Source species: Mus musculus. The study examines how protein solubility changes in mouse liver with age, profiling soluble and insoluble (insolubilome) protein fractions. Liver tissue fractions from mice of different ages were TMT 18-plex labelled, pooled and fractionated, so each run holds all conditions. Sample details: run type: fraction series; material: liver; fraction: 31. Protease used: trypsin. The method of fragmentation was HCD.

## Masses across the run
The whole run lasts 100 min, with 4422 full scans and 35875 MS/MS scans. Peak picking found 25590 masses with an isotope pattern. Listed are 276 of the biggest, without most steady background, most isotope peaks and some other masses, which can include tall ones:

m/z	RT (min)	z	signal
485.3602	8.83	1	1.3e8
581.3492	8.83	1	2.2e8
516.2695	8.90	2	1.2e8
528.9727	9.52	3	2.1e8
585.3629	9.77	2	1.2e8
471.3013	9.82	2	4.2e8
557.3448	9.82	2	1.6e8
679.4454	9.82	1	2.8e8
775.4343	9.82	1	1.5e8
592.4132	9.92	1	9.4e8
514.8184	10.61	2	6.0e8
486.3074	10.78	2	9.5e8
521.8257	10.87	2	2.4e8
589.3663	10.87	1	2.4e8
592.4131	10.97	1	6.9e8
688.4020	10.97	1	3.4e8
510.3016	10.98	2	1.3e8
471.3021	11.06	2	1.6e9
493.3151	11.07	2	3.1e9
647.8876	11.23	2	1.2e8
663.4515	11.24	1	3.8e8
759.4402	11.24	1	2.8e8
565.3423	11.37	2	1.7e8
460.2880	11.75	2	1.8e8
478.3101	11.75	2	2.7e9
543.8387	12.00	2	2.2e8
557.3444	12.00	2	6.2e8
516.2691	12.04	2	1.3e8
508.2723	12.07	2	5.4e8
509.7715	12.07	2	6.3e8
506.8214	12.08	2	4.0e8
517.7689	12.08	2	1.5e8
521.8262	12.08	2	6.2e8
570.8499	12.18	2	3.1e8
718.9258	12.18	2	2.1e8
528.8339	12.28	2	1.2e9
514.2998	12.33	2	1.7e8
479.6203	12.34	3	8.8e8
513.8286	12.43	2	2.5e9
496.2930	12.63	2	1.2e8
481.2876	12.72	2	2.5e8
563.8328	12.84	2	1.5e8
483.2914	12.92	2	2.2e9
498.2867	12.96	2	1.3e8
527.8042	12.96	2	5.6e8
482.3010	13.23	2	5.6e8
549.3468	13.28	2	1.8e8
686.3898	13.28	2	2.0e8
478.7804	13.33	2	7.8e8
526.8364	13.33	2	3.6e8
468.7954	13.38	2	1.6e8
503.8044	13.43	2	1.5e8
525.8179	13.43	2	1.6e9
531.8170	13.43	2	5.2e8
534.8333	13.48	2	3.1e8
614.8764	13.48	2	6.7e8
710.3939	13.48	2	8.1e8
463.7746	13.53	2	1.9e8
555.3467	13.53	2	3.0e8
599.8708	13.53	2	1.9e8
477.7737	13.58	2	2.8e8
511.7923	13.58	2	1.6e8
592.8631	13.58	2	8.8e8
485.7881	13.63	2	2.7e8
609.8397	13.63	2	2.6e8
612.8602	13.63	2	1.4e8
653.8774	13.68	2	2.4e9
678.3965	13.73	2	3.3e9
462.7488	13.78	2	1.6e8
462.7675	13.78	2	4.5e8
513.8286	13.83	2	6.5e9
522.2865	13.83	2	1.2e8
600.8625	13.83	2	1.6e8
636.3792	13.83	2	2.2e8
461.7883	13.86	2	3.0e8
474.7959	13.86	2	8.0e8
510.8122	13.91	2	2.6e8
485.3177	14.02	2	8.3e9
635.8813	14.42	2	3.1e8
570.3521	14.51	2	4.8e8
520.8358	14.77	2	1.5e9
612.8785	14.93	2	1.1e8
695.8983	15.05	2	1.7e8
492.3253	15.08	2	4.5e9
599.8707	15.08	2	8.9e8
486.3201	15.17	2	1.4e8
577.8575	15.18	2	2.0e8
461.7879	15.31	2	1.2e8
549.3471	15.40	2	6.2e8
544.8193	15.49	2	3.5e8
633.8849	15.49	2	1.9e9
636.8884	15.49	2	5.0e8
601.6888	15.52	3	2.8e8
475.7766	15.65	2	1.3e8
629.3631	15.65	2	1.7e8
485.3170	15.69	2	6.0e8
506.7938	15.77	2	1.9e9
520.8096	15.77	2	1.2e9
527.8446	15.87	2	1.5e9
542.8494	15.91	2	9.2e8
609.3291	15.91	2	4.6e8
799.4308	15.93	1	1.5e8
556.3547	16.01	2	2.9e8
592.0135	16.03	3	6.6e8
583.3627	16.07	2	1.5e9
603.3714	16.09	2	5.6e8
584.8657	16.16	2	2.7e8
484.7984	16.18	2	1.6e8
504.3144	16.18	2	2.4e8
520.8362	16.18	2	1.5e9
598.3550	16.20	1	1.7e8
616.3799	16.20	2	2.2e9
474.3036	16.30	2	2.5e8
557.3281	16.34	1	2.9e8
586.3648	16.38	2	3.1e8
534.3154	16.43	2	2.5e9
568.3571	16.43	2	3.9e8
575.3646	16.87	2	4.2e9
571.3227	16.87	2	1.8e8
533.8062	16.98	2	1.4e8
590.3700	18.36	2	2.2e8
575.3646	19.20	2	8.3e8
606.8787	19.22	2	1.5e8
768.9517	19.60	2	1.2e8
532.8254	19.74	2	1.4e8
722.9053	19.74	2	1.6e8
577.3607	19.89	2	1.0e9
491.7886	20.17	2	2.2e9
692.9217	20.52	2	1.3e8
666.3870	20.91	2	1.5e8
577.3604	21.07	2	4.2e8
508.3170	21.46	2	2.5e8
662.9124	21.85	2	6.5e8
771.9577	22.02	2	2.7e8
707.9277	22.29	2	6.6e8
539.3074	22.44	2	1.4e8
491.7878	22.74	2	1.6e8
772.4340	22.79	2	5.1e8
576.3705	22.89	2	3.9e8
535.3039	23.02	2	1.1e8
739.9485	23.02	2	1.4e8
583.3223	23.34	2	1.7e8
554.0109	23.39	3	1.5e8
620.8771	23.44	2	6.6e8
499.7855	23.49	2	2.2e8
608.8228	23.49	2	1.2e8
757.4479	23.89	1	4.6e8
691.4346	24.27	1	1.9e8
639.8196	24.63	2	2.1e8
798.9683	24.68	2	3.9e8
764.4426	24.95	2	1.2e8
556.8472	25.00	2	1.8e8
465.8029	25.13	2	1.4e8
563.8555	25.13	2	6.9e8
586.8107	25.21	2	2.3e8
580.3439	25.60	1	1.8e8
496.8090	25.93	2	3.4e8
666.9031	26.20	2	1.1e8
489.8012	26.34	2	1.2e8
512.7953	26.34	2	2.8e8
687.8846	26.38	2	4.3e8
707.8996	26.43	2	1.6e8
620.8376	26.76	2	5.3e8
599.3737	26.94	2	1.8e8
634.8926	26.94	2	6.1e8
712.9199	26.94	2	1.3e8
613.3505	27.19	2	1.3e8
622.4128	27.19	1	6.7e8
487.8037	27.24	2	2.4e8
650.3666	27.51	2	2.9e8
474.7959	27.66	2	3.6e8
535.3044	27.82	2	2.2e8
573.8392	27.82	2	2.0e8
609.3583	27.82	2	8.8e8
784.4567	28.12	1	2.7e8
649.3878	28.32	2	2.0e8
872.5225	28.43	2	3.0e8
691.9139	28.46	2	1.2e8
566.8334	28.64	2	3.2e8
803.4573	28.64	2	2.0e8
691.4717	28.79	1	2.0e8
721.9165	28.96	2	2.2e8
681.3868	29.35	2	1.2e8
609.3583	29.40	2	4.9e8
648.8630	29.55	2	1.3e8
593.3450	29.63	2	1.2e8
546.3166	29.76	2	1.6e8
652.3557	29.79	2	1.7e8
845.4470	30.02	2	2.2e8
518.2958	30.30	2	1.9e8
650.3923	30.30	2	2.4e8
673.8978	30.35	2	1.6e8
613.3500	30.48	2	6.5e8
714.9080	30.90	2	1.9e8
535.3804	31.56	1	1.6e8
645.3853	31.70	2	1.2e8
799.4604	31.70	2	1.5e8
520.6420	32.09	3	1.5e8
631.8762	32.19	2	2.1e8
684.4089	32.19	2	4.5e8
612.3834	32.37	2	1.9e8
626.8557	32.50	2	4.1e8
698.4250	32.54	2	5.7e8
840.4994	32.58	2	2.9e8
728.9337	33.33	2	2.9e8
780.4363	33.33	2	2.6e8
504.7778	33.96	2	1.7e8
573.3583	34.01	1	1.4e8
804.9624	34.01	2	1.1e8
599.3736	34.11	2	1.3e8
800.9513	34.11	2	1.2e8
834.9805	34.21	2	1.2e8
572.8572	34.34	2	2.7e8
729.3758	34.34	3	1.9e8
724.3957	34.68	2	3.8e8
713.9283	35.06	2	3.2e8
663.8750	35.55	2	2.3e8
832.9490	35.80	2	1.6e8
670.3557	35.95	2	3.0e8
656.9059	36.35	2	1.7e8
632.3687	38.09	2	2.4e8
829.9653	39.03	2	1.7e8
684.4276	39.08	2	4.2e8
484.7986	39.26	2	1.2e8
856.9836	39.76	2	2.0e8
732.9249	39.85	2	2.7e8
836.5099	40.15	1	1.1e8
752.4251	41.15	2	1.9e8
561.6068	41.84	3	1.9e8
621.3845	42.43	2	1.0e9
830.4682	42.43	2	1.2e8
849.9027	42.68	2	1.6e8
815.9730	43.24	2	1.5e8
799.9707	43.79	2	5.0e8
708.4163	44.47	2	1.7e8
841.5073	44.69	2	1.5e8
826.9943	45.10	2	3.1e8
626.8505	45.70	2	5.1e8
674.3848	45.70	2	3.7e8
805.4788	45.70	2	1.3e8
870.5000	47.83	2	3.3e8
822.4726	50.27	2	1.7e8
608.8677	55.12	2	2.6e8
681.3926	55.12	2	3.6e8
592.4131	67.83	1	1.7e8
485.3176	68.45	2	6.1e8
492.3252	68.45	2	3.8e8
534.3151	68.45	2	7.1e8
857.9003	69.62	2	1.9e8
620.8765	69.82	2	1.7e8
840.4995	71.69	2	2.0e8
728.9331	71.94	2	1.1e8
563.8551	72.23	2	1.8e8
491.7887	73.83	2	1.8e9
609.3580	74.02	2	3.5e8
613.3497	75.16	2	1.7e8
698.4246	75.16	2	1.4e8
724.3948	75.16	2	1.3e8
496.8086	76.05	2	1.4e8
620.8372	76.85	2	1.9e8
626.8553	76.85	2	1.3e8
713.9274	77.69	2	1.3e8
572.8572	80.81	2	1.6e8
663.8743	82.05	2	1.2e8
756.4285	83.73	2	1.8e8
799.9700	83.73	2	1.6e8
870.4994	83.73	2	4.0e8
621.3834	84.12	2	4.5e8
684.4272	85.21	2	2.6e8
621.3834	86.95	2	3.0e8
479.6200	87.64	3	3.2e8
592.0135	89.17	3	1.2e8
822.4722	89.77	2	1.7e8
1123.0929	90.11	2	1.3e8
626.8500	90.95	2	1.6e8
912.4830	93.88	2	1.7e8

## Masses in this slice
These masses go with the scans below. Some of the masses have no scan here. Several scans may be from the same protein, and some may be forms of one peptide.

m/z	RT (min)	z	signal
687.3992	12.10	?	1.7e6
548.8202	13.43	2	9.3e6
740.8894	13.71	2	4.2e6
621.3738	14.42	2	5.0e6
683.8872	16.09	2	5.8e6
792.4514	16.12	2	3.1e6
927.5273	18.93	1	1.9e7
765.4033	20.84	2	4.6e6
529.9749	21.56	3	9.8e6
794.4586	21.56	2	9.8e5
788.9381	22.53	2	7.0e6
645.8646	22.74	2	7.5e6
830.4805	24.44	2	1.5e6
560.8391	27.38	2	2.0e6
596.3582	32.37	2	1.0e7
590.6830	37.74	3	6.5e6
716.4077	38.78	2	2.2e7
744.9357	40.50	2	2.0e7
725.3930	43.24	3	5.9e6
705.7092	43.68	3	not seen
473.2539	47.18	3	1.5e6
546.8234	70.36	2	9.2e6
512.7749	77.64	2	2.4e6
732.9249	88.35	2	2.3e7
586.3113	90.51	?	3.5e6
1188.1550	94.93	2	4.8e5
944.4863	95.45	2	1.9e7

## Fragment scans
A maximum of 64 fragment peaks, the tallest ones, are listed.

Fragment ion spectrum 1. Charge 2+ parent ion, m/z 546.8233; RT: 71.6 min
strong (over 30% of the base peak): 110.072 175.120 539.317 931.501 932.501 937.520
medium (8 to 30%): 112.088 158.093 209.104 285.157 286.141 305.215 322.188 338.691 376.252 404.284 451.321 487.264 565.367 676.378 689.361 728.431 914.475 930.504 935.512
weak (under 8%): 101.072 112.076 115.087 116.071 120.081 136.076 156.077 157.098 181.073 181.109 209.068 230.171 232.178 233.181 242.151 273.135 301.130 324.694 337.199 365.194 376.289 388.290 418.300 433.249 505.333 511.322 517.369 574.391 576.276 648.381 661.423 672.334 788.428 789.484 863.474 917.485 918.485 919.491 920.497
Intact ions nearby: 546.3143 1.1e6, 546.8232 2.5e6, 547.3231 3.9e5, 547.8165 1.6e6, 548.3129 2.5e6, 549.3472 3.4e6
Putative peptide: (tmtpro)-VLGSQER
Estimated confidence: 99%
Assignments: 175.120 = y1; 576.276 = y5; 689.361 = y6; 404.284 = b1; 517.369 = b2; 574.391 = b3; 661.423 = b4; 789.484 = b5; 158.093 = y1-17; 672.334 = y6-17; 376.289 = a1; 101.072 = imm(Q); 112.088 = imm(R-17); 305.215 = intact tag

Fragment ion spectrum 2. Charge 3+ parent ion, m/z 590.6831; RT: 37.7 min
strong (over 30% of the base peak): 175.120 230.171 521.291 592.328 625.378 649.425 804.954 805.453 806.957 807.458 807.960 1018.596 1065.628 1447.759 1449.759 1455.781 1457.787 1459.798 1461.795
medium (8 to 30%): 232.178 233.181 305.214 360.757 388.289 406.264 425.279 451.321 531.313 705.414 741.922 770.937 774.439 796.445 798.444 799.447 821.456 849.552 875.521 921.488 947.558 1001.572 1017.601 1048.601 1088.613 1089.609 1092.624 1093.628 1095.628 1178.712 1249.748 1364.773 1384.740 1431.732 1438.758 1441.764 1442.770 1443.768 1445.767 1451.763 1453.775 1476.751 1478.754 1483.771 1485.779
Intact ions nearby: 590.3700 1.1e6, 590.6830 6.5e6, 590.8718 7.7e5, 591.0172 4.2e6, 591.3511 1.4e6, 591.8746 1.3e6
Putative peptide: (tmtpro)-TDAISEEK(tmtpro)LR
Estimated confidence: 99%
Assignments: 175.120 = y1; 360.757 = y3(2+); 849.552 = y4; 425.279 = y4(2+); 1065.628 = y6; 1178.712 = y7; 1249.748 = y8; 625.378 = y8(2+); 1364.773 = y9; 406.264 = b1; 521.291 = b2; 592.328 = b3; 705.414 = b4; 921.488 = b6; 741.922 = b8(2+); 1048.601 = y6-17; 774.439 = b5-18; 305.214 = intact tag

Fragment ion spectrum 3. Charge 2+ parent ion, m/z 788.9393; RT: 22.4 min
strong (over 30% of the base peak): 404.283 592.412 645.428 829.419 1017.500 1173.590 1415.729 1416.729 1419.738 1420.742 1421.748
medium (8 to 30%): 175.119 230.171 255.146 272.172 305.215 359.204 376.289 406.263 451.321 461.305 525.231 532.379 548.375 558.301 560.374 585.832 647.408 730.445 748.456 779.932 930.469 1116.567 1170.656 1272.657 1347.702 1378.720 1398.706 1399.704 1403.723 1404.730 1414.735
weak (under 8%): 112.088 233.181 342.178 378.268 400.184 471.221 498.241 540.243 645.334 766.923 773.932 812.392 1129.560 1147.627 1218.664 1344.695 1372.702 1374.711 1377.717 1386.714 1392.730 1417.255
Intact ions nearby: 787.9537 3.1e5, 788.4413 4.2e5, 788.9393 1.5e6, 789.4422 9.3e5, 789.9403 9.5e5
Putative peptide: (tmtpro)-VGVSTPSSGAASPR
Estimated confidence: 99%
Assignments: 175.119 = y1; 272.172 = y2; 359.204 = y3; 558.301 = y6; 645.334 = y7; 829.419 = y9; 930.469 = y10; 1017.500 = y11; 1116.567 = y12; 1173.590 = y13; 404.283 = b1; 461.305 = b2; 560.374 = b3; 647.408 = b4; 748.456 = b5; 1147.627 = b10; 1218.664 = b11; 255.146 = y2-17; 342.178 = y3-17; 812.392 = y9-17; 730.445 = b5-18; 376.289 = a1; 532.379 = a3; 779.932 = precursor-18(2+); 400.184 = PSSGA internal; 471.221 = PSSGAA internal; 112.088 = imm(R-17); 305.215 = intact tag

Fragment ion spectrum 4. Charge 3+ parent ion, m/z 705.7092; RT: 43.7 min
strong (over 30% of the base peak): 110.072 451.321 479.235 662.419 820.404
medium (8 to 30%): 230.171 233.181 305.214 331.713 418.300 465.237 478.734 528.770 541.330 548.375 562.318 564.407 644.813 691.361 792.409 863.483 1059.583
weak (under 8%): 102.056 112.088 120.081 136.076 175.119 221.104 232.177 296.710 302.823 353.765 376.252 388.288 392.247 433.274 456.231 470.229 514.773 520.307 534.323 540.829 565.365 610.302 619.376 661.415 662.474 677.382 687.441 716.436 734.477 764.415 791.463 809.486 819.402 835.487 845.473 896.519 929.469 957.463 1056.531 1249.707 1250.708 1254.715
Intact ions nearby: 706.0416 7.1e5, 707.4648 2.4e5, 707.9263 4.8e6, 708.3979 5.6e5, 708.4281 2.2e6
Putative peptide: (tmtpro)-AGEEEHVYSFPNK(tmtpro)
Estimated confidence: 99%
Assignments: 451.321 = y1; 565.365 = y2; 662.419 = y3; 331.713 = y3(2+); 809.486 = y4; 896.519 = y5; 1059.583 = y6; 376.252 = b1; 433.274 = b2; 562.318 = b3; 691.361 = b4; 820.404 = b5; 957.463 = b6; 479.235 = b6(2+); 1056.531 = b7; 528.770 = b7(2+); 610.302 = b8(2+); 470.229 = b6-18(2+); 644.813 = b9-18(2+); 534.323 = a3; 792.409 = a5; 929.469 = a6; 102.056 = imm(E); 110.072 = imm(H); 120.081 = imm(F); 136.076 = imm(Y); 305.214 = intact tag

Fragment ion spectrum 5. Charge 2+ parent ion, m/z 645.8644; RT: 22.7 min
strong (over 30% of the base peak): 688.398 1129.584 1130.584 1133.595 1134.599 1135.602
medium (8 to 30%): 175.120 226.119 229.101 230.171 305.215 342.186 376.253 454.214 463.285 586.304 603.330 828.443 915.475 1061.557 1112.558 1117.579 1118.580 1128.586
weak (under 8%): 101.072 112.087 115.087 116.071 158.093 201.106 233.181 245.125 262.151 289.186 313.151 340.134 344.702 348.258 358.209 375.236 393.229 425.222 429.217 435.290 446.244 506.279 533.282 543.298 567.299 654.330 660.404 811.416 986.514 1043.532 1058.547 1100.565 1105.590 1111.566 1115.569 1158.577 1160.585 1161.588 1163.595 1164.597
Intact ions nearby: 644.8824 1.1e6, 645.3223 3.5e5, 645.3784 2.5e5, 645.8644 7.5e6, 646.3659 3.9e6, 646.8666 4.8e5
Putative peptide: (tmtpro)-ASPQPMISR
Estimated confidence: 99%
Assignments: 175.120 = y1; 262.151 = y2; 375.236 = y3; 506.279 = y4; 603.330 = y5; 828.443 = y7; 915.475 = y8; 376.253 = b1; 463.285 = b2; 688.398 = b4; 158.093 = y1-17; 245.125 = y2-17; 358.209 = y3-17; 586.304 = y5-17; 811.416 = y7-17; 348.258 = a1; 435.290 = a2; 660.404 = a4; 313.151 = SPQ internal; 342.186 = PMI internal; 429.217 = PMIS internal; 454.214 = PQPM internal; 567.299 = PQPMI internal; 654.330 = PQPMIS internal; 101.072 = imm(Q); 112.087 = imm(R-17); 305.215 = intact tag

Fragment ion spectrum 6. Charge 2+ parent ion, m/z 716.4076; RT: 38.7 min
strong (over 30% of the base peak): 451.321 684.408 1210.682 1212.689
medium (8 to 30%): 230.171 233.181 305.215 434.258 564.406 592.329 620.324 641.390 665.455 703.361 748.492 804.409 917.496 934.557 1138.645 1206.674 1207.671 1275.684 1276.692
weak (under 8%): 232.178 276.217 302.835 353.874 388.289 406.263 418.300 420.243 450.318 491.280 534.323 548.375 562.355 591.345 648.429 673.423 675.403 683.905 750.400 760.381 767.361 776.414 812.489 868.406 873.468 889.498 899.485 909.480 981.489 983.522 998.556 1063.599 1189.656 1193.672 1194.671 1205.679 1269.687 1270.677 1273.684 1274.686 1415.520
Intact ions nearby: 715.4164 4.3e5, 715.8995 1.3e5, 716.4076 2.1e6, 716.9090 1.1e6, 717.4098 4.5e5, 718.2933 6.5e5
Putative peptide: (tmtpro)-EGEM(ox)TLK(tmtpro)
Estimated confidence: 99%
Assignments: 451.321 = y1; 564.406 = y2; 665.455 = y3; 812.489 = y4; 998.556 = y6; 434.258 = b1; 491.280 = b2; 620.324 = b3; 767.361 = b4; 868.406 = b5; 981.489 = b6; 648.429 = y3-17; 748.492 = y4-64; 934.557 = y6-64; 703.361 = b4-64; 804.409 = b5-64; 917.496 = b6-64; 406.263 = a1; 592.329 = a3; 684.408 = precursor-64(2+); 305.215 = intact tag

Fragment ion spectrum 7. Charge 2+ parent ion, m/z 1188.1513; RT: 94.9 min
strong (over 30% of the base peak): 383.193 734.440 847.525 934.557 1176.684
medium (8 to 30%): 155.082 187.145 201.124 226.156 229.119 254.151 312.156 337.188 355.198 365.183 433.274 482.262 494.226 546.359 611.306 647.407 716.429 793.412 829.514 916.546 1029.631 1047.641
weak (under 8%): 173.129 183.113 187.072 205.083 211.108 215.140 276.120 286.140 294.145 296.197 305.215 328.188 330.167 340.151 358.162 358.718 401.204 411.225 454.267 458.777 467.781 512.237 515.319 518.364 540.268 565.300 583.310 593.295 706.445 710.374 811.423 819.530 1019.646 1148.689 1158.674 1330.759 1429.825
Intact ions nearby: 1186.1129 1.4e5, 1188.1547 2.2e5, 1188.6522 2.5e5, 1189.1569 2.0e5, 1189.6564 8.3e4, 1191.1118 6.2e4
Putative peptide: (tmtpro)-QITSISIEPGVEVEVTIADA
Estimated confidence: 99%
Assignments: 205.083 = y2; 276.120 = y3; 433.274 = b1; 546.359 = b2; 647.407 = b3; 734.440 = b4; 847.525 = b5; 934.557 = b6; 1047.641 = b7; 1176.684 = b8; 1330.759 = b10; 1429.825 = b11; 187.072 = y2-18; 716.429 = b4-18; 829.514 = b5-18; 916.546 = b6-18; 1029.631 = b7-18; 1158.674 = b8-18; 518.364 = a2; 706.445 = a4; 819.530 = a5; 1019.646 = a7; 1148.689 = a8; 155.082 = PG internal; 173.129 = SI-28 internal; 183.113 = SI-18 internal; 187.145 = IT-28 internal; 201.124 = SI internal; 211.108 = VE-18 internal; 215.140 = IT internal; 229.119 = VE internal; 254.151 = PGV internal; 286.140 = GVE internal; 312.156 = SIE-18 internal; 328.188 = VEV internal; 330.167 = SIE internal; 340.151 = EVE-18 internal; 358.162 = EVE internal; 383.193 = EPGV internal; 401.204 = TIAD internal; 482.262 = PGVEV internal; 611.306 = PGVEVE internal; 305.215 = intact tag

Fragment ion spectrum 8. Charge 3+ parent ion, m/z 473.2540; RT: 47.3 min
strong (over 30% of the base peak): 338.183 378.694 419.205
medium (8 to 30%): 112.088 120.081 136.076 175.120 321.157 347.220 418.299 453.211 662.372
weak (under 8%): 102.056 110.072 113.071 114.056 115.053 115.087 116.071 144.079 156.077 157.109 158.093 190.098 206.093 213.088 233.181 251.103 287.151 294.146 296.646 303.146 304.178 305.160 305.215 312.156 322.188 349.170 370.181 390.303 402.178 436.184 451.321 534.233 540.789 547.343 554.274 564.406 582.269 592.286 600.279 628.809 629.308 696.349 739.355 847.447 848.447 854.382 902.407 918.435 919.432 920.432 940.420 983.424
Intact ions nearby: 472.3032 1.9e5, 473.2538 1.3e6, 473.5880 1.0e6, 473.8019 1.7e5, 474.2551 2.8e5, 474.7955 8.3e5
Putative peptide: (tmtpro)-LEDFRDYR
Estimated confidence: 99%
Assignments: 175.120 = y1; 338.183 = y2; 453.211 = y3; 305.160 = y4(2+); 378.694 = y5(2+); 418.299 = b1; 547.343 = b2; 662.372 = b3; 540.789 = b6(2+); 157.109 = y1-18; 158.093 = y1-17; 321.157 = y2-17; 436.184 = y3-17; 592.286 = y4-17; 296.646 = y4-17(2+); 739.355 = y5-17; 370.181 = y5-17(2+); 854.382 = y6-17; 983.424 = y7-17; 390.303 = a1; 304.178 = FR internal; 419.205 = DFR internal; 534.233 = DFRD internal; 582.269 = FRDY internal; 102.056 = imm(E); 112.088 = imm(R-17); 120.081 = imm(F); 136.076 = imm(Y); 305.215 = intact tag

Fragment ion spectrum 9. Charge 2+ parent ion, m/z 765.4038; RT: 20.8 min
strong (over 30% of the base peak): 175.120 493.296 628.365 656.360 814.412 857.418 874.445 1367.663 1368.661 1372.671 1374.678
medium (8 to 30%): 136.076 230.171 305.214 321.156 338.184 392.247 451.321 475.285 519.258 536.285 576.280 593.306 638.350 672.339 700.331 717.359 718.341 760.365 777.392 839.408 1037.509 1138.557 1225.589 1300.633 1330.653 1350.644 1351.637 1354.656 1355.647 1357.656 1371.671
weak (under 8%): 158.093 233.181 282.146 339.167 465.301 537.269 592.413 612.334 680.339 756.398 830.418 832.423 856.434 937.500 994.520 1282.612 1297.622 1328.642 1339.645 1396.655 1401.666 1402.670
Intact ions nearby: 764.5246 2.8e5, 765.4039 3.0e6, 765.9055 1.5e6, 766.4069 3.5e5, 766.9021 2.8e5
Putative peptide: (tmtpro)-STYPPSGPTYR
Estimated confidence: 99%
Assignments: 175.120 = y1; 338.184 = y2; 536.285 = y4; 593.306 = y5; 680.339 = y6; 777.392 = y7; 874.445 = y8; 1037.509 = y9; 519.258 = y9(2+); 1138.557 = y10; 392.247 = b1; 493.296 = b2; 656.360 = b3; 937.500 = b6; 994.520 = b7; 158.093 = y1-17; 321.156 = y2-17; 576.280 = y5-17; 760.365 = y7-17; 856.434 = y8-18; 857.418 = y8-17; 475.285 = b2-18; 638.350 = b3-18; 465.301 = a2; 628.365 = a3; 756.398 = precursor-18(2+); 282.146 = PPS internal; 339.167 = PPSG internal; 537.269 = PPSGPT internal; 136.076 = imm(Y); 305.214 = intact tag

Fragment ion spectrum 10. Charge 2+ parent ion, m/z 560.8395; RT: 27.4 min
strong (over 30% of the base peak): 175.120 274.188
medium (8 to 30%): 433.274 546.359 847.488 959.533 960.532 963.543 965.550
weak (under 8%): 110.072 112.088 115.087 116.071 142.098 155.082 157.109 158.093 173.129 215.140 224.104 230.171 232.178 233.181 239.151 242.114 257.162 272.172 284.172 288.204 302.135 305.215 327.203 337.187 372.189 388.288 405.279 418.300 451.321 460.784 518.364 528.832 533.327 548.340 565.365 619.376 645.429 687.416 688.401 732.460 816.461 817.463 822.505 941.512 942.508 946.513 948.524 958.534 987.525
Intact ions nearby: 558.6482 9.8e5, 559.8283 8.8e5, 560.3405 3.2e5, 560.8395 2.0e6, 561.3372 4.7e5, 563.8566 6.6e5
Putative peptide: (tmtpro)-QLVSDVR
Estimated confidence: 99%
Assignments: 175.120 = y1; 274.188 = y2; 688.401 = y6; 433.274 = b1; 546.359 = b2; 645.429 = b3; 732.460 = b4; 847.488 = b5; 157.109 = y1-18; 158.093 = y1-17; 257.162 = y2-17; 372.189 = y3-17; 405.279 = a1; 518.364 = a2; 302.135 = VSD internal; 112.088 = imm(R-17); 305.215 = intact tag

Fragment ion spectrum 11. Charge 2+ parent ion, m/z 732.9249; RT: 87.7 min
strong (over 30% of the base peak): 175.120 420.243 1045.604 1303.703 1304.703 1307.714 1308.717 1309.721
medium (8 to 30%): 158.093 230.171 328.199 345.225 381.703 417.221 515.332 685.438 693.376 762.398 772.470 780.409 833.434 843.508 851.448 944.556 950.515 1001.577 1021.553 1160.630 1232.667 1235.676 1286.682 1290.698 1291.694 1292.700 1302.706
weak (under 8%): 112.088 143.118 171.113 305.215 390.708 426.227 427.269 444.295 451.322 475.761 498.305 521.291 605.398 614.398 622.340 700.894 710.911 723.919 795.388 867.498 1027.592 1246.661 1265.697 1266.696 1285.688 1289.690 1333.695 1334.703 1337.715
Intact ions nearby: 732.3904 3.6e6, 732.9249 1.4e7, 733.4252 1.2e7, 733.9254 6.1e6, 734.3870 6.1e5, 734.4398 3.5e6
Putative peptide: (tmtpro)-DTTASAVAVGLR
Estimated confidence: 99%
Assignments: 175.120 = y1; 345.225 = y3; 444.295 = y4; 515.332 = y5; 614.398 = y6; 685.438 = y7; 772.470 = y8; 843.508 = y9; 944.556 = y10; 1045.604 = y11; 420.243 = b1; 521.291 = b2; 622.340 = b3; 693.376 = b4; 780.409 = b5; 851.448 = b6; 950.515 = b7; 1021.553 = b8; 158.093 = y1-17; 328.199 = y3-17; 427.269 = y4-17; 498.305 = y5-17; 1027.592 = y11-18; 762.398 = b5-18; 833.434 = b6-18; 723.919 = precursor-18(2+); 143.118 = AV-28 internal; 171.113 = AV internal; 112.088 = imm(R-17); 305.215 = intact tag

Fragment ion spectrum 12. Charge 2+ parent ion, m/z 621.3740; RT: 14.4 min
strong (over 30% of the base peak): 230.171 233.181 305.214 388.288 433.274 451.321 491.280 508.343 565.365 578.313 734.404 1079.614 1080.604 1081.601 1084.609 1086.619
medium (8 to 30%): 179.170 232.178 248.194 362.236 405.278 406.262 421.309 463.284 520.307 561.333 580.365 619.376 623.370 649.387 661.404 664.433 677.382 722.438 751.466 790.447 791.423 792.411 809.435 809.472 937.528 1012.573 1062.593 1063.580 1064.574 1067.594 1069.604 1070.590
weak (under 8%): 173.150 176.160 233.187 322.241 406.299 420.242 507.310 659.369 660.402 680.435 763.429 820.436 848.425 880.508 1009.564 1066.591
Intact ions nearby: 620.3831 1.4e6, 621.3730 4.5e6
Putative peptide: (tmtpro)-GASPSSK(tmtpro)
Estimated confidence: 90%
Assignments: 451.321 = y1; 722.438 = y4; 809.472 = y5; 880.508 = y6; 362.236 = b1; 433.274 = b2; 520.307 = b3; 791.423 = b6; 405.278 = a2; 763.429 = a6; 305.214 = intact tag

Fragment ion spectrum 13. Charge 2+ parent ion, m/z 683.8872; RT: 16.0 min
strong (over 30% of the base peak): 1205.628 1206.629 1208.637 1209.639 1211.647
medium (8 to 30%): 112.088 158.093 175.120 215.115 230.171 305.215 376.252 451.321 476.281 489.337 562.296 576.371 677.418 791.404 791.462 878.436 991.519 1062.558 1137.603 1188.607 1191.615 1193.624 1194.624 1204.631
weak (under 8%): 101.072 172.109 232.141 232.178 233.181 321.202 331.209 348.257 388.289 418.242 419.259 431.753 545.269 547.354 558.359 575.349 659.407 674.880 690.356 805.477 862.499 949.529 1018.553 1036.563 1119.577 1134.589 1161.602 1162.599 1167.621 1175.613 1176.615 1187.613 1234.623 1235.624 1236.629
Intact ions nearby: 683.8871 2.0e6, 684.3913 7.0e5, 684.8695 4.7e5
Putative peptide: (tmtpro)-ALSTQGSSVGR
Estimated confidence: 99%
Assignments: 175.120 = y1; 232.141 = y2; 331.209 = y3; 418.242 = y4; 562.296 = y6; 690.356 = y7; 791.404 = y8; 878.436 = y9; 991.519 = y10; 376.252 = b1; 489.337 = b2; 576.371 = b3; 677.418 = b4; 805.477 = b5; 862.499 = b6; 949.529 = b7; 1036.563 = b8; 158.093 = y1-17; 215.115 = y2-17; 545.269 = y6-17; 558.359 = b3-18; 659.407 = b4-18; 1018.553 = b8-18; 348.257 = a1; 674.880 = precursor-18(2+); 101.072 = imm(Q); 112.088 = imm(R-17); 305.215 = intact tag

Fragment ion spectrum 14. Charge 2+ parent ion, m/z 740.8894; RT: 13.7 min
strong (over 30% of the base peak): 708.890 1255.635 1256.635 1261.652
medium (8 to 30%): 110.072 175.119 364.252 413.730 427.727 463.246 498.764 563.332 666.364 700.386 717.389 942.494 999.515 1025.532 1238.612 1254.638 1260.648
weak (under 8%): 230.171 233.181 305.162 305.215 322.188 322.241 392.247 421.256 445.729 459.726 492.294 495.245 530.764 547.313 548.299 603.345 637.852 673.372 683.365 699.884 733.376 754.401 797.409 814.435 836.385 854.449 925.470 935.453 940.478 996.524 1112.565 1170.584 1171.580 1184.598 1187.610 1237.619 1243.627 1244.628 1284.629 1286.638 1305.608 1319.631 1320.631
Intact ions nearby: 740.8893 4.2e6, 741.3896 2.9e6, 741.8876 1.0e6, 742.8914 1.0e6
Putative peptide: (tmtpro)-SM(ox)QNHAAVFR
Estimated confidence: 99%
Assignments: 175.119 = y1; 322.188 = y2; 421.256 = y3; 492.294 = y4; 563.332 = y5; 700.386 = y6; 814.435 = y7; 942.494 = y8; 392.247 = b1; 459.726 = b5(2+); 495.245 = b6(2+); 530.764 = b7(2+); 305.162 = y2-17; 683.365 = y6-17; 797.409 = y7-17; 925.470 = y8-17; 1025.532 = y9-64; 603.345 = b3-64; 717.389 = b4-64; 854.449 = b5-64; 996.524 = b7-64; 364.252 = a1; 708.890 = precursor-64(2+); 110.072 = imm(H); 305.215 = intact tag

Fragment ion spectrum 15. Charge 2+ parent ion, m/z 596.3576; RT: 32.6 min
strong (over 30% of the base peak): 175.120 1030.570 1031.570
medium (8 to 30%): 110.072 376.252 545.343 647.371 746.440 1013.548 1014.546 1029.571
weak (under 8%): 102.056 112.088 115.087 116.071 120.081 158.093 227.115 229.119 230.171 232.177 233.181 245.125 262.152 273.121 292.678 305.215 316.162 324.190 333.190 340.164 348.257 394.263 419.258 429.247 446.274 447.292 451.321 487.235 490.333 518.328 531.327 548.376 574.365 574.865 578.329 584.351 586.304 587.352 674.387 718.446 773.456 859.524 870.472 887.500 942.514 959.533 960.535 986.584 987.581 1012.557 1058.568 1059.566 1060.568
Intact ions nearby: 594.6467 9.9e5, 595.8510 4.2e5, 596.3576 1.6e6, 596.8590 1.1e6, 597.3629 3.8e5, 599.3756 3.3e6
Putative peptide: (tmtpro)-NVEVLASR
Estimated confidence: 99%
Assignments: 175.120 = y1; 262.152 = y2; 333.190 = y3; 446.274 = y4; 545.343 = y5; 674.387 = y6; 773.456 = y7; 419.258 = b1; 518.328 = b2; 647.371 = b3; 746.440 = b4; 859.524 = b5; 158.093 = y1-17; 245.125 = y2-17; 316.162 = y3-17; 429.247 = y4-17; 490.333 = a2; 718.446 = a4; 587.352 = precursor-18(2+); 102.056 = imm(E); 112.088 = imm(R-17); 305.215 = intact tag

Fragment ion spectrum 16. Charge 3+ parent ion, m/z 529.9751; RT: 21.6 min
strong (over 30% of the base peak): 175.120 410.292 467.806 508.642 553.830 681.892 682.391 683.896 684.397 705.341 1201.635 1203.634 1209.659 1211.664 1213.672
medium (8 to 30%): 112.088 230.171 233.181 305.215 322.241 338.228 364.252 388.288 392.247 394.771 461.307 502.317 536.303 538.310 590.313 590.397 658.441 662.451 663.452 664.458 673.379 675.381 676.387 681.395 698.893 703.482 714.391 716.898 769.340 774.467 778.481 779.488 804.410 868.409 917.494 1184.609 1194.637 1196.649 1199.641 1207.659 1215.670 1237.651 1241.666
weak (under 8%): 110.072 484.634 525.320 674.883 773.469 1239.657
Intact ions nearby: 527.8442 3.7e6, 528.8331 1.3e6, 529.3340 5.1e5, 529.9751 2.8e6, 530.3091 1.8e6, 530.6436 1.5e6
Putative peptide: (tmtpro)-SM(ox)DDVIK(tmtpro)R
Estimated confidence: 99%
Assignments: 175.120 = y1; 410.292 = y4(2+); 467.806 = y5(2+); 525.320 = y6(2+); 392.247 = b1; 769.340 = b4; 868.409 = b5; 590.397 = y2-17; 703.482 = y3-17; 590.313 = b3-64; 705.341 = b4-64; 804.410 = b5-64; 917.494 = b6-64; 698.893 = b7-17(2+); 364.252 = a1; 508.642 = precursor-64(3+); 112.088 = imm(R-17); 305.215 = intact tag

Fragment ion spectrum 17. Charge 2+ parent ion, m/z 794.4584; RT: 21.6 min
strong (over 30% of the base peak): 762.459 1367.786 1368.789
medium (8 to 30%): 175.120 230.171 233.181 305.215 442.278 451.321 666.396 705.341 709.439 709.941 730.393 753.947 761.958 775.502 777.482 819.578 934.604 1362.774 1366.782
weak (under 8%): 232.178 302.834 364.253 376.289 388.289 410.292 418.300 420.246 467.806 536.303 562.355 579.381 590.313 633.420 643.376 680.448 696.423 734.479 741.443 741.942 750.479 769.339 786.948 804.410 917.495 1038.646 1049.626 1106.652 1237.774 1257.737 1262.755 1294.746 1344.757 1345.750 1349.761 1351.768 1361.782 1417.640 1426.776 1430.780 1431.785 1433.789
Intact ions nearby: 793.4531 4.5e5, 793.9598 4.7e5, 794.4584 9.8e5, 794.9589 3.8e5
The same neutral mass as scan 16, at another charge and at about the same time. Shared peaks include scan 16's b4, y1, y4(2+) and y5(2+).
Putative peptide: (tmtpro)-SM(ox)DDVIK(tmtpro)R
Estimated confidence: 90%
Assignments: 175.120 = y1; 819.578 = y4; 410.292 = y4(2+); 934.604 = y5; 467.806 = y5(2+); 1049.626 = y6; 769.339 = b4; 590.313 = b3-64; 705.341 = b4-64; 804.410 = b5-64; 917.495 = b6-64; 364.253 = a1; 762.459 = precursor-64(2+); 305.215 = intact tag

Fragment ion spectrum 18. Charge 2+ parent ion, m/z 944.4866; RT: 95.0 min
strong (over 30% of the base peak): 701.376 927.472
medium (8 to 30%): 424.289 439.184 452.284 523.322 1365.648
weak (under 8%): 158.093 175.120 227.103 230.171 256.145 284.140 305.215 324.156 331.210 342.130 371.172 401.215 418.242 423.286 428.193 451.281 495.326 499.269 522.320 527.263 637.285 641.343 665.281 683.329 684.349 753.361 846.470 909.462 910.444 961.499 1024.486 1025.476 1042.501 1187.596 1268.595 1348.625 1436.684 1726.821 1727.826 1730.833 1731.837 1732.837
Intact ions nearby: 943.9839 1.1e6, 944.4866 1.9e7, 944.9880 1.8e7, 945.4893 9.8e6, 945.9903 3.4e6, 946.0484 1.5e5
Putative peptide: (tmtpro)-FAPPEDPEPWSGVR
Estimated confidence: 99%
Assignments: 175.120 = y1; 331.210 = y3; 418.242 = y4; 701.376 = y6; 927.472 = y8; 1042.501 = y9; 1268.595 = y11; 1365.648 = y12; 683.329 = y12(2+); 1436.684 = y13; 452.284 = b1; 523.322 = b2; 846.470 = b5; 961.499 = b6; 1187.596 = b8; 158.093 = y1-17; 401.215 = y4-17; 684.349 = y6-17; 909.462 = y8-18; 910.444 = y8-17; 1024.486 = y9-18; 1025.476 = y9-17; 1348.625 = y12-17; 424.289 = a1; 495.326 = a2; 227.103 = PE internal; 256.145 = PW-28 internal; 284.140 = PW internal; 324.156 = PPE internal; 342.130 = PED internal; 371.172 = PWS internal; 428.193 = PWSG internal; 439.184 = PPED internal; 527.263 = PWSGV internal; 665.281 = PPEDPE internal; 305.215 = intact tag

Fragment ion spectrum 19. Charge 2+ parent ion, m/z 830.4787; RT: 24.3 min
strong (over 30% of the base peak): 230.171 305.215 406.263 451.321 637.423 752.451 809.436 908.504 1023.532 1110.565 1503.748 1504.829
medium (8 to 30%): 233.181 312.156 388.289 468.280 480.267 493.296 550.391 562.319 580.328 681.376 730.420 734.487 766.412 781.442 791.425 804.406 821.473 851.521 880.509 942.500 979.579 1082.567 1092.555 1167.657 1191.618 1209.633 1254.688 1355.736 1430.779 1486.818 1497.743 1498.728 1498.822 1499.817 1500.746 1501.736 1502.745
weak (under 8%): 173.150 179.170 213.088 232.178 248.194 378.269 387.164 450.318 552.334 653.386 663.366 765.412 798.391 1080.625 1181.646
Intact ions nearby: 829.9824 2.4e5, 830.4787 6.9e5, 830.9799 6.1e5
Putative peptide: (tmtpro)-TSSTQVDSVK(tmtpro)
Estimated confidence: 99%
Assignments: 451.321 = y1; 550.391 = y2; 637.423 = y3; 752.451 = y4; 851.521 = y5; 979.579 = y6; 1080.625 = y7; 1167.657 = y8; 1254.688 = y9; 406.263 = b1; 493.296 = b2; 580.328 = b3; 681.376 = b4; 809.436 = b5; 908.504 = b6; 1023.532 = b7; 1110.565 = b8; 1209.633 = b9; 562.319 = b3-18; 663.366 = b4-18; 791.425 = b5-18; 1092.555 = b8-18; 1191.618 = b9-18; 378.269 = a1; 552.334 = a3; 653.386 = a4; 781.442 = a5; 880.509 = a6; 1082.567 = a8; 821.473 = precursor-18(2+); 305.215 = intact tag

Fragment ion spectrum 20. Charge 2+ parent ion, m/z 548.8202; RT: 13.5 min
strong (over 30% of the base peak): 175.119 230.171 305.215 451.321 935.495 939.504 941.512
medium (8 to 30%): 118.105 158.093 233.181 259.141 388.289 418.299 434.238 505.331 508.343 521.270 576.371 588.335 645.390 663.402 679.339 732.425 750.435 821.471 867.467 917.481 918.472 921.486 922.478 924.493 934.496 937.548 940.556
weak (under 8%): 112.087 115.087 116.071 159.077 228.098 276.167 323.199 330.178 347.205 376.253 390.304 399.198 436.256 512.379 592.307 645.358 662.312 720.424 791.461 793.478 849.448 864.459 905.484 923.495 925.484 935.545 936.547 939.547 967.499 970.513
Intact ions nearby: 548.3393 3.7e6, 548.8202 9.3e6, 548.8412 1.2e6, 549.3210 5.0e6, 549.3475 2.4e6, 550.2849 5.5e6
Putative peptide: (tmtpro)-ISASSATR
Estimated confidence: 99%
Assignments: 175.119 = y1; 276.167 = y2; 347.205 = y3; 434.238 = y4; 521.270 = y5; 592.307 = y6; 679.339 = y7; 418.299 = b1; 505.331 = b2; 576.371 = b3; 663.402 = b4; 750.435 = b5; 821.471 = b6; 158.093 = y1-17; 259.141 = y2-17; 330.178 = y3-17; 662.312 = y7-17; 645.390 = b4-18; 732.425 = b5-18; 390.304 = a1; 793.478 = a6; 112.087 = imm(R-17); 305.215 = intact tag

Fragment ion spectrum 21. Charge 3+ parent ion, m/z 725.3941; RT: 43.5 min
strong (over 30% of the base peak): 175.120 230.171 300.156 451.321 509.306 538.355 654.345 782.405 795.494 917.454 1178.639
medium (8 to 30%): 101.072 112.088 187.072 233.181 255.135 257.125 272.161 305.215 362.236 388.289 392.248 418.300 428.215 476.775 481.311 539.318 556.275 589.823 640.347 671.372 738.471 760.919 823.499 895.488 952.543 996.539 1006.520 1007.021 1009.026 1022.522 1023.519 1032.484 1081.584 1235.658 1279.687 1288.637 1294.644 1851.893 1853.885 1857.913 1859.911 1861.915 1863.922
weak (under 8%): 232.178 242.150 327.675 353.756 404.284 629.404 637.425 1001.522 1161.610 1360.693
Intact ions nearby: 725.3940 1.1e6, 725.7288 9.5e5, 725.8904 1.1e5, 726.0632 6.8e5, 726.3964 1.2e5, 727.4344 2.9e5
Putative peptide: (tmtpro)-SFDQLTPEESK(tmtpro)ER
Estimated confidence: 99%
Assignments: 175.120 = y1; 823.499 = y4; 952.543 = y5; 476.775 = y5(2+); 1081.584 = y6; 1178.639 = y7; 589.823 = y7(2+); 1279.687 = y8; 640.347 = y8(2+); 760.919 = y10(2+); 392.248 = b1; 539.318 = b2; 654.345 = b3; 782.405 = b4; 895.488 = b5; 996.539 = b6; 1161.610 = y7-17; 101.072 = imm(Q); 112.088 = imm(R-17); 305.215 = intact tag

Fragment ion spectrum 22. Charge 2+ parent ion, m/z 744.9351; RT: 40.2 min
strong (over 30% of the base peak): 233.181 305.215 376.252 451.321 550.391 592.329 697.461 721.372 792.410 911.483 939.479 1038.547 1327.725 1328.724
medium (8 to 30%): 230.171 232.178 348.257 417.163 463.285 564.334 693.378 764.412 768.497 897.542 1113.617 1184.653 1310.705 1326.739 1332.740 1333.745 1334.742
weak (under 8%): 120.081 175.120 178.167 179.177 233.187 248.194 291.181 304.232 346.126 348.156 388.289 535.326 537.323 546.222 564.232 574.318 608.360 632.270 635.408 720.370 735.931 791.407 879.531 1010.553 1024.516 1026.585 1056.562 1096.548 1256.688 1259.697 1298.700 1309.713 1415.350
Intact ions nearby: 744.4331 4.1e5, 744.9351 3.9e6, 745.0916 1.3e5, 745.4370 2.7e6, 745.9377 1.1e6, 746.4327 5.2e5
Putative peptide: (tmtpro)-ASEEAFVK(tmtpro)
Estimated confidence: 99%
Assignments: 451.321 = y1; 550.391 = y2; 697.461 = y3; 768.497 = y4; 897.542 = y5; 1026.585 = y6; 1113.617 = y7; 376.252 = b1; 463.285 = b2; 592.329 = b3; 721.372 = b4; 792.410 = b5; 939.479 = b6; 1038.547 = b7; 879.531 = y5-18; 574.318 = b3-18; 348.257 = a1; 564.334 = a3; 693.378 = a4; 764.412 = a5; 911.483 = a6; 1010.553 = a7; 735.931 = precursor-18(2+); 346.126 = SEE internal; 348.156 = EAF internal; 417.163 = SEEA internal; 120.081 = imm(F); 305.215 = intact tag

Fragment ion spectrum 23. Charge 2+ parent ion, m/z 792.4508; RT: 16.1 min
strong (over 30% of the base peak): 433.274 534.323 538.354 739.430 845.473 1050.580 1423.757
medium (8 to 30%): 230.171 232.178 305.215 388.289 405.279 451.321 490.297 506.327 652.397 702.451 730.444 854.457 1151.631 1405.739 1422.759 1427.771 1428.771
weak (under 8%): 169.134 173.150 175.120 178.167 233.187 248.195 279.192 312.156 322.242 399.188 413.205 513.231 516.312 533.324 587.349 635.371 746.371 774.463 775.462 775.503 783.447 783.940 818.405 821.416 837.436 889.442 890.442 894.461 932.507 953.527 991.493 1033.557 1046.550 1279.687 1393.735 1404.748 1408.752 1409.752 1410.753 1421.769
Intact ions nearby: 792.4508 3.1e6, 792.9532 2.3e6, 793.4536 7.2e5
Putative peptide: (tmtpro)-QTPVDSNSK(tmtpro)
Estimated confidence: 99%
Assignments: 451.321 = y1; 538.354 = y2; 652.397 = y3; 739.430 = y4; 854.457 = y5; 953.527 = y6; 1050.580 = y7; 1151.631 = y8; 433.274 = b1; 534.323 = b2; 730.444 = b4; 845.473 = b5; 932.507 = b6; 1046.550 = b7; 635.371 = y3-17; 837.436 = y5-17; 1033.557 = y7-17; 516.312 = b2-18; 405.279 = a1; 506.327 = a2; 702.451 = a4; 783.447 = precursor-18(2+); 783.940 = precursor-17(2+); 312.156 = PVD internal; 399.188 = PVDS internal; 413.205 = TPVD internal; 513.231 = PVDSN internal; 305.215 = intact tag

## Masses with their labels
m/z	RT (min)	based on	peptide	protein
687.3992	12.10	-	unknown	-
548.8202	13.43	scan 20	(tmtpro)-ISASSATR	Pxn
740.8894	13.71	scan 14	(tmtpro)-SM(ox)QNHAAVFR	Sdha
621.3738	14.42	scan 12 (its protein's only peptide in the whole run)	(tmtpro)-GASPSSK(tmtpro)	Kctd10 (rests on one peptide)
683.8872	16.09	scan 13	(tmtpro)-ALSTQGSSVGR	Asgr1
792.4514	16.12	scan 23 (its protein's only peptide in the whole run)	(tmtpro)-QTPVDSNSK(tmtpro)	Erbin (rests on one peptide)
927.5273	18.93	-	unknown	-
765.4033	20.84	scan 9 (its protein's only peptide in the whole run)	(tmtpro)-STYPPSGPTYR	Asah1 (rests on one peptide)
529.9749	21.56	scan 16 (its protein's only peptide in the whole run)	(tmtpro)-SM(ox)DDVIK(tmtpro)R	Aldh1a7 (rests on one peptide)
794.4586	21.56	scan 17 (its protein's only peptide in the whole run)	(tmtpro)-SM(ox)DDVIK(tmtpro)R	Aldh1a7 (rests on one peptide)
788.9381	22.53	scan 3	(tmtpro)-VGVSTPSSGAASPR	Slain2
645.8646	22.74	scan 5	(tmtpro)-ASPQPMISR	Slain2
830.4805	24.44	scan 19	(tmtpro)-TSSTQVDSVK(tmtpro)	Slain2
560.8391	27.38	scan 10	(tmtpro)-QLVSDVR	Asgr1
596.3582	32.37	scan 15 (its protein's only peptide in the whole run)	(tmtpro)-NVEVLASR	Cgnl1 (rests on one peptide)
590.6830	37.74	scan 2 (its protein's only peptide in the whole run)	(tmtpro)-TDAISEEK(tmtpro)LR	Sar1a (rests on one peptide)
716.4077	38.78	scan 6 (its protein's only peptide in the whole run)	(tmtpro)-EGEM(ox)TLK(tmtpro)	Psma4 (rests on one peptide)
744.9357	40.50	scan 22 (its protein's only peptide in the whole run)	(tmtpro)-ASEEAFVK(tmtpro)	Cltb (rests on one peptide)
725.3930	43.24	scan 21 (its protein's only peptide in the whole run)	(tmtpro)-SFDQLTPEESK(tmtpro)ER	Calu (rests on one peptide)
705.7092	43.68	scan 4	(tmtpro)-AGEEEHVYSFPNK(tmtpro)	Pxn
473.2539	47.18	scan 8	(tmtpro)-LEDFRDYR	Actn4 (or a close relative)
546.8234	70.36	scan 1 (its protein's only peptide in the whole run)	(tmtpro)-VLGSQER	Tnks1bp1 (rests on one peptide)
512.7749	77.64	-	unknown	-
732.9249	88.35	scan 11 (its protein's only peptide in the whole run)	(tmtpro)-DTTASAVAVGLR	Hadha (rests on one peptide)
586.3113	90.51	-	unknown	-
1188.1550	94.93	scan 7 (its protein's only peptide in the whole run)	(tmtpro)-QITSISIEPGVEVEVTIADA	Rps20 (rests on one peptide)
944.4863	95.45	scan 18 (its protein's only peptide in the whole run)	(tmtpro)-FAPPEDPEPWSGVR	Ces2a (rests on one peptide)

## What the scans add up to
- Scans 3, 5 and 19: 3 peptides of SLAIN motif-containing protein 2 (Slain2, Q8CI08). These scans cover residues 52-65, 377-385 and 421-430 of its 581 residues.
- Scans 4 and 20: 2 peptides of Paxillin (Pxn, Q8VI36). These scans cover residues 111-123 and 257-264 of its 591 residues.
- Scans 10 and 13: 2 peptides of Asialoglycoprotein receptor 1 (Asgr1, P34927). These scans cover residues 89-99 and 128-134 of its 284 residues.